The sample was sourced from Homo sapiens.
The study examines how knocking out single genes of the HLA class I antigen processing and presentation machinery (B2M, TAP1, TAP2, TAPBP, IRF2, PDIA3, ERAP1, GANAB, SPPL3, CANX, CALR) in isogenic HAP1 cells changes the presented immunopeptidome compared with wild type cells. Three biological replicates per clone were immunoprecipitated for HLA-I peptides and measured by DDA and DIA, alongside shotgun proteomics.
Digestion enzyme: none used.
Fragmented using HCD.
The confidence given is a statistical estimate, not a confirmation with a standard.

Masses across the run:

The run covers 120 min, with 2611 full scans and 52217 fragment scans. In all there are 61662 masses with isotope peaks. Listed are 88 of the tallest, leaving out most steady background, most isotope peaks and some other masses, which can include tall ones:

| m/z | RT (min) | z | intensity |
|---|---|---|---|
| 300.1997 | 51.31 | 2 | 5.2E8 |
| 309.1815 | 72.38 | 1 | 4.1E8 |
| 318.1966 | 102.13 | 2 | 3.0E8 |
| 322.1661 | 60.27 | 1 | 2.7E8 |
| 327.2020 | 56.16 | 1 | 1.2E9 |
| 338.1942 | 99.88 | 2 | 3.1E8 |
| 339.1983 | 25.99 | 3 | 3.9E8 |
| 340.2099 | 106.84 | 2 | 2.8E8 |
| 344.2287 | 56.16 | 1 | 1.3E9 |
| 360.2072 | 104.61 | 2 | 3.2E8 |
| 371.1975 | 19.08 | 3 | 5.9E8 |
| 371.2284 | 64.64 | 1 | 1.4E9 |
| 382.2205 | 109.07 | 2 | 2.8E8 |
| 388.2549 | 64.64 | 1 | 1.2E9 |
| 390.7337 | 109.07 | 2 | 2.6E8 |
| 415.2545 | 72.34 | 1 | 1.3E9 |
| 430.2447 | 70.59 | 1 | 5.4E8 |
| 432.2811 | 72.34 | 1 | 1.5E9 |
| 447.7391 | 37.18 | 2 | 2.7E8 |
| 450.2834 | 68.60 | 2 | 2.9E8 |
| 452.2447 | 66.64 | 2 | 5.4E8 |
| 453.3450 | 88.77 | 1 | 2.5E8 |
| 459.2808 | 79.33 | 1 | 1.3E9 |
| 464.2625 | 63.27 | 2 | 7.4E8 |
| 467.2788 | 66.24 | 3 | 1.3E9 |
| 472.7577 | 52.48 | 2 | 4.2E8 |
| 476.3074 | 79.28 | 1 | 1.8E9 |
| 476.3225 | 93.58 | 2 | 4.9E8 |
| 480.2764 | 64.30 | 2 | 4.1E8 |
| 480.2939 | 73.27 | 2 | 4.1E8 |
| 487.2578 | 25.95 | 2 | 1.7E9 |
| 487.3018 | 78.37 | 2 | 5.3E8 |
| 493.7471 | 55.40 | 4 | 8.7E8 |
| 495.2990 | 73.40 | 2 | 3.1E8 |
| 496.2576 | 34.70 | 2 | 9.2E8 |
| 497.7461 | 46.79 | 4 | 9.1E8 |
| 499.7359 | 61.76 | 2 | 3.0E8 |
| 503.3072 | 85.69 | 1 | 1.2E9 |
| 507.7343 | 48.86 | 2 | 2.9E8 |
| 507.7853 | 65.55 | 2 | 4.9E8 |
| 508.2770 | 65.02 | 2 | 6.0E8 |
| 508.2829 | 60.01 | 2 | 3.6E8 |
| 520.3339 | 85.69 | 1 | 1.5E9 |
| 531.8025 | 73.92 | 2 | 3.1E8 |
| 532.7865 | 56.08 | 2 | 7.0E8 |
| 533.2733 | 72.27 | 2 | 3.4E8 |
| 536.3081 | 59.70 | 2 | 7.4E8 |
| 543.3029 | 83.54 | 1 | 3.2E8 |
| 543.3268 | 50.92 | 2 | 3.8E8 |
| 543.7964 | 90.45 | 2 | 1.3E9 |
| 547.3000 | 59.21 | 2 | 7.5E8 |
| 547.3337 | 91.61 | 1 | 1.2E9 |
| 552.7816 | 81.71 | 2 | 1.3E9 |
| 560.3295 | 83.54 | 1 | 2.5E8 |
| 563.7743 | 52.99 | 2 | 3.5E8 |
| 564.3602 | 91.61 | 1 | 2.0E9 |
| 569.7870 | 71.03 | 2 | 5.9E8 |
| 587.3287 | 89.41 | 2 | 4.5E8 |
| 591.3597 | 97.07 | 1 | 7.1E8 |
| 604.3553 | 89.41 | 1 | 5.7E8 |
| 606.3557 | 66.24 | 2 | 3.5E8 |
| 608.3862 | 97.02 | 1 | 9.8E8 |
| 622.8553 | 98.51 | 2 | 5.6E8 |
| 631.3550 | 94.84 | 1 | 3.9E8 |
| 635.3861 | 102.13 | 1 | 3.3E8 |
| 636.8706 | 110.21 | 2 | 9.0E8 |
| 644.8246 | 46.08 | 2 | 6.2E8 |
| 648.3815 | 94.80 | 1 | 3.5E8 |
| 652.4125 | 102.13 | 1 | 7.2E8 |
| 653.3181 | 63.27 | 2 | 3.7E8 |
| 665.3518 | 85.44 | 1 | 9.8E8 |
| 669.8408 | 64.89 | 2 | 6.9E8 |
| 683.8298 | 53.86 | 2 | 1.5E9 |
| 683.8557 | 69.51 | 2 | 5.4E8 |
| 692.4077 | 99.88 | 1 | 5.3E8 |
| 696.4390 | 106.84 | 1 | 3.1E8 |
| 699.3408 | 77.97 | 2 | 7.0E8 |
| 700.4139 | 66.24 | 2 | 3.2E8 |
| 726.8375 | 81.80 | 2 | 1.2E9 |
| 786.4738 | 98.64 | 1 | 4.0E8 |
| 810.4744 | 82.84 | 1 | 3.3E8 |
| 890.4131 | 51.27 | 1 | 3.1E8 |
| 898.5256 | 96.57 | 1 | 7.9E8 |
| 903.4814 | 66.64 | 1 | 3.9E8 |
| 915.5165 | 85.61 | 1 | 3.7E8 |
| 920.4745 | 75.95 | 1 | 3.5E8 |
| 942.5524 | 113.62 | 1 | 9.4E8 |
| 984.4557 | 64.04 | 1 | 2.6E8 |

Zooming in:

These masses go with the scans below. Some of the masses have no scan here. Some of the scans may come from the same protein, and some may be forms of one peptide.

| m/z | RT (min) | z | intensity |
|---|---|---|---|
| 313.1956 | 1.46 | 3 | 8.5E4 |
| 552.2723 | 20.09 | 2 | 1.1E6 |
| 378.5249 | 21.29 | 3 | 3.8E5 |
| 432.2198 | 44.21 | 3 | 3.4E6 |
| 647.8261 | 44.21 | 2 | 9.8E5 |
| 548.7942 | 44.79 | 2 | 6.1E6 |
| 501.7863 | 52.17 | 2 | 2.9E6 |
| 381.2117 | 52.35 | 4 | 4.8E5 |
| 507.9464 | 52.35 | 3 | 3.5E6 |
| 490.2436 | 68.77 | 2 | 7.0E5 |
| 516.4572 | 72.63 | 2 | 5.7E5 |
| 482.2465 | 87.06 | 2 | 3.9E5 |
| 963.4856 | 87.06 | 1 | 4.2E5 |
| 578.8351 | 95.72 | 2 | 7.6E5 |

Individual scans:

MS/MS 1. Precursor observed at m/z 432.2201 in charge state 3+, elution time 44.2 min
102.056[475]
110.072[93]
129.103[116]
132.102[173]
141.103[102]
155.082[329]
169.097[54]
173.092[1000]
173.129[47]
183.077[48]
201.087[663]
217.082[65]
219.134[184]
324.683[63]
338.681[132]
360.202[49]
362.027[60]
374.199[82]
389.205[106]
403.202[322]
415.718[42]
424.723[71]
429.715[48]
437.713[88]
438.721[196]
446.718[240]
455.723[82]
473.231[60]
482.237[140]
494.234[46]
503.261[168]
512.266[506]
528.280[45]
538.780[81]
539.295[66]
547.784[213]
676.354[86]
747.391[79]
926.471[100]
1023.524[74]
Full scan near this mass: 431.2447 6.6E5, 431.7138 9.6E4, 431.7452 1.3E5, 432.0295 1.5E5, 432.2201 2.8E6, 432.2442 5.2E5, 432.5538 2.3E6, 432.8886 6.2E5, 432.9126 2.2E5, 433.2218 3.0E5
Candidate: AEAPGIRDHESL, 90%
Peaks accounted for:
102.056[475] = imm E
110.072[93] = imm H
129.103[116] = none
132.102[173] = y1
141.103[102] = int. AP-CO
155.082[329] = int. PG
169.097[54] = int. AP
173.092[1000] = a2
173.129[47] = none
183.077[48] = b2-H2O
201.087[663] = b2
217.082[65] = int. ES
219.134[184] = y2
324.683[63] = none
338.681[132] = none
360.202[49] = none
362.027[60] = none
374.199[82] = none
389.205[106] = none
403.202[322] = none
415.718[42] = none
424.723[71] = none
429.715[48] = none
437.713[88] = none
438.721[196] = none
446.718[240] = none
455.723[82] = none
473.231[60] = none
482.237[140] = none
494.234[46] = none
503.261[168] = y9-H2O 2+
512.266[506] = y9 2+
528.280[45] = none
538.780[81] = y10-H2O 2+
539.295[66] = int. PGIRD
547.784[213] = y10 2+
676.354[86] = int. PGIRDH
747.391[79] = none
926.471[100] = y8
1023.524[74] = y9

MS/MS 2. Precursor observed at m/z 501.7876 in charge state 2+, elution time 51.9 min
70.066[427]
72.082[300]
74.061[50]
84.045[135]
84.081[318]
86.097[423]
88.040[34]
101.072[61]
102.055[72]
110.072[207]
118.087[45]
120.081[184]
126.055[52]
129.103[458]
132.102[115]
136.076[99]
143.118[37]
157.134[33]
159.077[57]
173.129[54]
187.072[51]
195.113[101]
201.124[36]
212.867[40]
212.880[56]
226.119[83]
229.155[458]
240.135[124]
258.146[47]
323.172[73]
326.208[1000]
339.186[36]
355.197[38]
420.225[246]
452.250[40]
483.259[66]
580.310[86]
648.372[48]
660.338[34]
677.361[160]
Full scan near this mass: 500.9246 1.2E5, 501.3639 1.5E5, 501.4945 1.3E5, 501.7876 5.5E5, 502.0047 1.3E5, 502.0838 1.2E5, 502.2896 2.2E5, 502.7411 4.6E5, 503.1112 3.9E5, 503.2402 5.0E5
Candidate: KEPPPQPPL, 99%
Peaks accounted for:
70.066[427] = imm P
72.082[300] = none
74.061[50] = none
84.045[135] = imm E-H2O
84.081[318] = imm K-NH3
86.097[423] = imm L/I
88.040[34] = none
101.072[61] = imm Q
102.055[72] = imm E
110.072[207] = none
118.087[45] = none
120.081[184] = none
126.055[52] = none
129.103[458] = none
132.102[115] = y1
136.076[99] = none
143.118[37] = none
157.134[33] = none
159.077[57] = none
173.129[54] = none
187.072[51] = none
195.113[101] = int. PP
201.124[36] = none
212.867[40] = none
212.880[56] = none
226.119[83] = int. PQ
229.155[458] = y2
240.135[124] = b2-H2O
258.146[47] = b2
323.172[73] = int. PPQ
326.208[1000] = y3
339.186[36] = b6 2+
355.197[38] = b3
420.225[246] = int. PPPQ
452.250[40] = b4
483.259[66] = none
580.310[86] = none
648.372[48] = y6
660.338[34] = b6-NH3
677.361[160] = b6

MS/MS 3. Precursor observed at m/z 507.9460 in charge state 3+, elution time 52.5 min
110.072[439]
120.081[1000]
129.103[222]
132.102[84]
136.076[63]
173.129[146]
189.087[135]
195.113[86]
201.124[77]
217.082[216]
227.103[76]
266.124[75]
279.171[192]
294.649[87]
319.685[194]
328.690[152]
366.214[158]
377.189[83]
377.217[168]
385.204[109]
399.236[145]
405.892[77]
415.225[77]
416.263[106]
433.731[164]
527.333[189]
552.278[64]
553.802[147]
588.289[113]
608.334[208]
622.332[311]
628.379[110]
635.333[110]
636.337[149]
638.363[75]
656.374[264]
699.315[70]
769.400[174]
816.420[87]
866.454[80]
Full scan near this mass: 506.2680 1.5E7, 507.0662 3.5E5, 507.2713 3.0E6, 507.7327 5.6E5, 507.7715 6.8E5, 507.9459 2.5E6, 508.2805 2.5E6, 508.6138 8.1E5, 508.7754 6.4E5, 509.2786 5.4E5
Candidate: RELKEPPQGAHFL, 99%
Peaks accounted for:
110.072[439] = imm H
120.081[1000] = imm F
129.103[222] = none
132.102[84] = y1
136.076[63] = none
173.129[146] = none
189.087[135] = none
195.113[86] = int. PP
201.124[77] = none
217.082[216] = none
227.103[76] = int. EP
266.124[75] = int. GAH
279.171[192] = y2
294.649[87] = none
319.685[194] = b5-H2O 2+
328.690[152] = b5 2+
366.214[158] = none
377.189[83] = none
377.217[168] = b6 2+
385.204[109] = y7 2+
399.236[145] = b3
405.892[77] = none
415.225[77] = none
416.263[106] = none
433.731[164] = y8 2+
527.333[189] = b4
552.278[64] = none
553.802[147] = b10 2+
588.289[113] = int. PPQGAH
608.334[208] = none
622.332[311] = b11 2+
628.379[110] = a5
635.333[110] = none
636.337[149] = none
638.363[75] = b5-H2O
656.374[264] = b5
699.315[70] = none
769.400[174] = y7
816.420[87] = none
866.454[80] = y8

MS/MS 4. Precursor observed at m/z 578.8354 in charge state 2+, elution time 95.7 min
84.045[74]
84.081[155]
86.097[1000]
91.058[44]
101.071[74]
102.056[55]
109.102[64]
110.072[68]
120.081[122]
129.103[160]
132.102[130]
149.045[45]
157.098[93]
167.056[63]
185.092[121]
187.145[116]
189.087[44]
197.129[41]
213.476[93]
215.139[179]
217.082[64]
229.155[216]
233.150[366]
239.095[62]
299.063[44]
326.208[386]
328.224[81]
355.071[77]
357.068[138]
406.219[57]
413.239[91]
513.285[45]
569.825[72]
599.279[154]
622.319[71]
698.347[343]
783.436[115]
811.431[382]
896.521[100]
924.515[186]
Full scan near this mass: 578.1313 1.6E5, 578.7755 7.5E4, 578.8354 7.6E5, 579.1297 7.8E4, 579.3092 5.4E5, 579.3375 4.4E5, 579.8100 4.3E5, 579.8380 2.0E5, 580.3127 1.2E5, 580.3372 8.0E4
Candidate: RESPEVLLTL, 99%
Peaks accounted for:
84.045[74] = imm E-H2O
84.081[155] = none
86.097[1000] = imm L/I
91.058[44] = none
101.071[74] = none
102.056[55] = imm E
109.102[64] = none
110.072[68] = none
120.081[122] = none
129.103[160] = none
132.102[130] = y1
149.045[45] = none
157.098[93] = int. SP-CO
167.056[63] = none
185.092[121] = int. SP
187.145[116] = none
189.087[44] = int. ES-CO
197.129[41] = none
213.476[93] = none
215.139[179] = y2-H2O
217.082[64] = int. ES
229.155[216] = none
233.150[366] = y2
239.095[62] = none
299.063[44] = none
326.208[386] = none
328.224[81] = y3-H2O
355.071[77] = none
357.068[138] = none
406.219[57] = b7 2+
413.239[91] = none
513.285[45] = b9 2+
569.825[72] = precursor-H2O 2+
599.279[154] = b5
622.319[71] = none
698.347[343] = b6
783.436[115] = a7
811.431[382] = b7
896.521[100] = a8
924.515[186] = b8

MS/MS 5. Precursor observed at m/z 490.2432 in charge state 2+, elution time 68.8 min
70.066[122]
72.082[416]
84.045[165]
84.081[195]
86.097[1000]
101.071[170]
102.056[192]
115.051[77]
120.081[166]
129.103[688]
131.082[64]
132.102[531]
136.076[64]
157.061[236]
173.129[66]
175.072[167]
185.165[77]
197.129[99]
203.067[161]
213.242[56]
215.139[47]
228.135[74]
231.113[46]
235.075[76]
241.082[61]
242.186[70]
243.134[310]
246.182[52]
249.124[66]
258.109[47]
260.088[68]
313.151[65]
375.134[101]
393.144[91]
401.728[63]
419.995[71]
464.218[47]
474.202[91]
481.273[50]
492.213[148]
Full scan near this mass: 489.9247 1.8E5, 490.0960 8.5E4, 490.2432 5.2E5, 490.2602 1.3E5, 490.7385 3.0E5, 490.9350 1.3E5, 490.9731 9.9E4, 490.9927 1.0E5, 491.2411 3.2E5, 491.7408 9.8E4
Candidate: SM(ox)SAVVQEL, 99%
Peaks accounted for:
70.066[122] = none
72.082[416] = imm V
84.045[165] = imm E-H2O
84.081[195] = none
86.097[1000] = imm L/I
101.071[170] = imm Q
102.056[192] = imm E
115.051[77] = none
120.081[166] = none
129.103[688] = none
131.082[64] = none
132.102[531] = y1
136.076[64] = none
157.061[236] = none
173.129[66] = none
175.072[167] = none
185.165[77] = none
197.129[99] = none
203.067[161] = none
213.242[56] = none
215.139[47] = none
228.135[74] = int. VQ
231.113[46] = none
235.075[76] = b2
241.082[61] = none
242.186[70] = none
243.134[310] = y2-H2O
246.182[52] = none
249.124[66] = none
258.109[47] = b3-CH4SO
260.088[68] = none
313.151[65] = none
375.134[101] = b4-H2O
393.144[91] = b4
401.728[63] = none
419.995[71] = none
464.218[47] = a5
474.202[91] = b5-H2O
481.273[50] = none
492.213[148] = b5

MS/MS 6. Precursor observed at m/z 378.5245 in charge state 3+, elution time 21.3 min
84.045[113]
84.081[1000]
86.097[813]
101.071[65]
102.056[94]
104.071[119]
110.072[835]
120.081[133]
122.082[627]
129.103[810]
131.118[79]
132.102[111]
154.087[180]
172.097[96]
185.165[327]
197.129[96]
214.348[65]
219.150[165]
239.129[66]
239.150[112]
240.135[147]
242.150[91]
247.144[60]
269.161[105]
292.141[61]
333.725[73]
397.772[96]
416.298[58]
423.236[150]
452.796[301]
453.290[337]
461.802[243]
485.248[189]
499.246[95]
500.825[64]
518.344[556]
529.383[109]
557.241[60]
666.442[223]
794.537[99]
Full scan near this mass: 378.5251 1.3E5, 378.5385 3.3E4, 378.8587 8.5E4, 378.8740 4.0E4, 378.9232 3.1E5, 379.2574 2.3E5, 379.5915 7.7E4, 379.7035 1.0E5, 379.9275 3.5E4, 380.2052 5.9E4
Candidate: KEAMNHPGHL, 90%
Peaks accounted for:
84.045[113] = imm E-H2O
84.081[1000] = imm K-NH3
86.097[813] = imm L/I
101.071[65] = none
102.056[94] = imm E
104.071[119] = none
110.072[835] = imm H
120.081[133] = none
122.082[627] = none
129.103[810] = none
131.118[79] = none
132.102[111] = y1
154.087[180] = none
172.097[96] = none
185.165[327] = none
197.129[96] = none
214.348[65] = none
219.150[165] = none
239.129[66] = none
239.150[112] = none
240.135[147] = b2-H2O
242.150[91] = none
247.144[60] = none
269.161[105] = y2
292.141[61] = int. HPG
333.725[73] = none
397.772[96] = none
416.298[58] = none
423.236[150] = y4
452.796[301] = none
453.290[337] = none
461.802[243] = none
485.248[189] = none
499.246[95] = none
500.825[64] = none
518.344[556] = none
529.383[109] = none
557.241[60] = b5-NH3
666.442[223] = none
794.537[99] = none

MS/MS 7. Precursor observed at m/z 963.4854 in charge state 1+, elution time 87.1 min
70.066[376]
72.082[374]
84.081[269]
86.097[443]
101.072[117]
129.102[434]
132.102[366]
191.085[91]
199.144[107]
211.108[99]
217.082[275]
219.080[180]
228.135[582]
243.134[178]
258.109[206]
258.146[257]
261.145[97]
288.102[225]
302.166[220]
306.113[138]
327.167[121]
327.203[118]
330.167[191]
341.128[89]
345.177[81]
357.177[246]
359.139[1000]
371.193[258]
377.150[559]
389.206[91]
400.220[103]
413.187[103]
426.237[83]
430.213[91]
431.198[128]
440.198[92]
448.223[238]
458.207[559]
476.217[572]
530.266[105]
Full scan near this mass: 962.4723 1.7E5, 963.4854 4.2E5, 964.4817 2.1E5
Relative to scan 5, this peptide measures about 15.99 Da lighter. The peaks in common include that scan's y1. Moved by the same mass: that scan's b2 to 219.080, b4 to 377.150, b5 to 476.217.
Candidate: SMSAVVQEL, 99%
Peaks accounted for:
70.066[376] = none
72.082[374] = imm V
84.081[269] = none
86.097[443] = imm L/I
101.072[117] = imm Q
129.102[434] = none
132.102[366] = y1
191.085[91] = a2
199.144[107] = int. VV
211.108[99] = none
217.082[275] = none
219.080[180] = b2
228.135[582] = int. VQ
243.134[178] = y2-H2O
258.109[206] = int. QE
258.146[257] = int. SAV
261.145[97] = y2
288.102[225] = none
302.166[220] = none
306.113[138] = b3
327.167[121] = none
327.203[118] = int. VVQ
330.167[191] = none
341.128[89] = none
345.177[81] = none
357.177[246] = int. VQE
359.139[1000] = b4-H2O
371.193[258] = y3-H2O
377.150[559] = b4
389.206[91] = y3
400.220[103] = none
413.187[103] = none
426.237[83] = none
430.213[91] = none
431.198[128] = none
440.198[92] = none
448.223[238] = a5
458.207[559] = b5-H2O
476.217[572] = b5
530.266[105] = none

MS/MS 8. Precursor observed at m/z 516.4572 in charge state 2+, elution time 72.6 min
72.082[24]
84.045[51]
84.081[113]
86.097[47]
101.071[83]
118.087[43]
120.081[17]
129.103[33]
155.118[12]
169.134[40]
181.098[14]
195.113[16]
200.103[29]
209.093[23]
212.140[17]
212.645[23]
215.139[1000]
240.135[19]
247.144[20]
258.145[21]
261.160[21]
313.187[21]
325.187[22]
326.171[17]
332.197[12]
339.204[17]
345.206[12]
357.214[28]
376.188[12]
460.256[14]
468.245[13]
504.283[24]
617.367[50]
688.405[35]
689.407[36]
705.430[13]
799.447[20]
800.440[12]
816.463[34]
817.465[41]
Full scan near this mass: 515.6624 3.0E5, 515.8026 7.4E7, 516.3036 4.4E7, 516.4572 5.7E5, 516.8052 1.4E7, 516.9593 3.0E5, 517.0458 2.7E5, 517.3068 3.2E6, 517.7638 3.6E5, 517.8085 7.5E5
Candidate: no peptide assigned

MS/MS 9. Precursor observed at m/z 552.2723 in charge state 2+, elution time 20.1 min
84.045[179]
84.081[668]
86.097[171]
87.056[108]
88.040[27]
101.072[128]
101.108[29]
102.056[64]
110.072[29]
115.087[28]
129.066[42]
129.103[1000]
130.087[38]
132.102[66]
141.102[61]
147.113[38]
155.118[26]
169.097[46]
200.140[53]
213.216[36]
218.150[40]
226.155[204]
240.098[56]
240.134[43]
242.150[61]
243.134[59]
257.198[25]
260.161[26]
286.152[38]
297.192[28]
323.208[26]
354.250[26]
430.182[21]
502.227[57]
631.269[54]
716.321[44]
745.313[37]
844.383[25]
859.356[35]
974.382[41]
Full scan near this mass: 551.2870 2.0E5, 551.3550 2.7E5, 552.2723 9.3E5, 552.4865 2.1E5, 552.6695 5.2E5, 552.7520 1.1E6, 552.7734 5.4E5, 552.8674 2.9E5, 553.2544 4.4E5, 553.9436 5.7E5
Candidate: KEENSQQQL, 80% or QSKDEQQQL, 10%
Peaks accounted for under the best match:
84.045[179] = imm E-H2O
84.081[668] = imm K-NH3
86.097[171] = imm L/I
87.056[108] = imm N
88.040[27] = none
101.072[128] = imm Q
101.108[29] = a1
102.056[64] = imm E
110.072[29] = none
115.087[28] = none
129.066[42] = none
129.103[1000] = none
130.087[38] = none
132.102[66] = y1
141.102[61] = none
147.113[38] = none
155.118[26] = none
169.097[46] = none
200.140[53] = none
213.216[36] = none
218.150[40] = none
226.155[204] = none
240.098[56] = none
240.134[43] = b2-H2O
242.150[61] = y2-H2O
243.134[59] = y2-NH3
257.198[25] = none
260.161[26] = y2
286.152[38] = none
297.192[28] = none
323.208[26] = none
354.250[26] = none
430.182[21] = none
502.227[57] = none
631.269[54] = none
716.321[44] = b6
745.313[37] = none
844.383[25] = b7
859.356[35] = none
974.382[41] = none

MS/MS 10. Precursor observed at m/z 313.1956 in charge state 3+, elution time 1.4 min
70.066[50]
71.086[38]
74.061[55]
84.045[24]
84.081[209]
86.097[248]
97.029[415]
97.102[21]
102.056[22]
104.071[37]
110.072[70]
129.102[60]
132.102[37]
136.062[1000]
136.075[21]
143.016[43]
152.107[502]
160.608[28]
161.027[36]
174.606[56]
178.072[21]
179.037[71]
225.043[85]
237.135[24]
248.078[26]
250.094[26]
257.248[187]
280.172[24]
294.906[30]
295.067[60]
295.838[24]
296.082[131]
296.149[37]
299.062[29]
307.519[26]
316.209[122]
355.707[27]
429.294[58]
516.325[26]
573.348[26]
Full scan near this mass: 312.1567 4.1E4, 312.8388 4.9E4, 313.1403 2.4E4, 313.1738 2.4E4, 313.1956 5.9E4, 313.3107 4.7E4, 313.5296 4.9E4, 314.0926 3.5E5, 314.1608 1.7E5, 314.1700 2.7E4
Candidate: KVHGSLARA-(amid), 99%
Peaks accounted for:
70.066[50] = none
71.086[38] = none
74.061[55] = none
84.045[24] = none
84.081[209] = imm K-NH3
86.097[248] = imm L/I
97.029[415] = none
97.102[21] = none
102.056[22] = none
104.071[37] = none
110.072[70] = imm H
129.102[60] = none
132.102[37] = none
136.062[1000] = none
136.075[21] = none
143.016[43] = none
152.107[502] = none
160.608[28] = none
161.027[36] = none
174.606[56] = b3-NH3 2+
178.072[21] = none
179.037[71] = none
225.043[85] = none
237.135[24] = none
248.078[26] = none
250.094[26] = none
257.248[187] = none
280.172[24] = none
294.906[30] = none
295.067[60] = none
295.838[24] = none
296.082[131] = none
296.149[37] = none
299.062[29] = none
307.519[26] = precursor-NH3 3+
316.209[122] = y3
355.707[27] = y7 2+
429.294[58] = y4
516.325[26] = y5
573.348[26] = y6

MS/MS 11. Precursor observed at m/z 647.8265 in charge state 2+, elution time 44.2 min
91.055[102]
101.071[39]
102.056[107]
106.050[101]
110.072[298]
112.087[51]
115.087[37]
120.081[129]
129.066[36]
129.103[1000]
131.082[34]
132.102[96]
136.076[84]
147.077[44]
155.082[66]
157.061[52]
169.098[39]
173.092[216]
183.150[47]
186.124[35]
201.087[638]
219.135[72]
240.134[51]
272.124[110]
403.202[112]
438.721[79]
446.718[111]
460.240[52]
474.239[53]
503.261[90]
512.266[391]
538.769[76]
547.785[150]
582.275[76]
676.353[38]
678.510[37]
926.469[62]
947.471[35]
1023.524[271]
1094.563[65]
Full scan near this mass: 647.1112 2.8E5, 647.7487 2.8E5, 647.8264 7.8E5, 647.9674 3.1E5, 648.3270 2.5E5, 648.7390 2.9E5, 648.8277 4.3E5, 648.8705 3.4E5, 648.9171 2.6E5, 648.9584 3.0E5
Same neutral mass as scan 1, at another charge and at about the same time. Recurring here: that scan's b2, y1, y2, y8, y9, y9 2+ and y10 2+.
Candidate: AEAPGIRDHESL, 99%
Peaks accounted for:
91.055[102] = none
101.071[39] = none
102.056[107] = imm E
106.050[101] = none
110.072[298] = imm H
112.087[51] = imm R-NH3
115.087[37] = none
120.081[129] = none
129.066[36] = none
129.103[1000] = none
131.082[34] = none
132.102[96] = y1
136.076[84] = none
147.077[44] = none
155.082[66] = int. PG
157.061[52] = none
169.098[39] = int. AP
173.092[216] = a2
183.150[47] = none
186.124[35] = none
201.087[638] = b2
219.135[72] = y2
240.134[51] = none
272.124[110] = b3
403.202[112] = none
438.721[79] = none
446.718[111] = none
460.240[52] = none
474.239[53] = b9 2+
503.261[90] = y9-H2O 2+
512.266[391] = y9 2+
538.769[76] = none
547.785[150] = y10 2+
582.275[76] = b11 2+
676.353[38] = int. PGIRDH
678.510[37] = none
926.469[62] = y8
947.471[35] = b9
1023.524[271] = y9
1094.563[65] = y10

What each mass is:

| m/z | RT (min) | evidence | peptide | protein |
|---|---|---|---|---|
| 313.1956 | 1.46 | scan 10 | KVHGSLARA-(amid) | FAU |
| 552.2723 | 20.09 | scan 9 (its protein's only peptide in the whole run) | KEENSQQQL (uncertain) | CEP112, if the peptide is right (rests on one peptide) |
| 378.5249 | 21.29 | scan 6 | KEAMNHPGHL | DHFR |
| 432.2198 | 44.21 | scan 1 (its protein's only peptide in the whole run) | AEAPGIRDHESL | HDGF (rests on one peptide) |
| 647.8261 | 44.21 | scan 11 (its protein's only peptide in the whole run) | AEAPGIRDHESL | HDGF (rests on one peptide) |
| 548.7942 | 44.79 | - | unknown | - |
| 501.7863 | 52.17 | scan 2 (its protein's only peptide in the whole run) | KEPPPQPPL | RTL5 (rests on one peptide) |
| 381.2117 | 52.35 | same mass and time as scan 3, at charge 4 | RELKEPPQGAHFL | DHFR (or a close relative) |
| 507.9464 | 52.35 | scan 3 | RELKEPPQGAHFL | DHFR (or a close relative) |
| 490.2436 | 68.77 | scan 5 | SM(ox)SAVVQEL | PRR14L |
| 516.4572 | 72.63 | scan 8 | unknown | - |
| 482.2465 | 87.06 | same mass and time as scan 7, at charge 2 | SMSAVVQEL | PRR14L |
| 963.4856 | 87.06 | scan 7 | SMSAVVQEL | PRR14L |
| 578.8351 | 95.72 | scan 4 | RESPEVLLTL | DYNC1H1 |

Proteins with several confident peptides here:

- Scans 3 and 6: 2 peptides of Dihydrofolate reductase (DHFR, P00374). These scans cover residues 78-90 and 123-132 of its 187 residues. 1 of the peptides could also come from a close relative.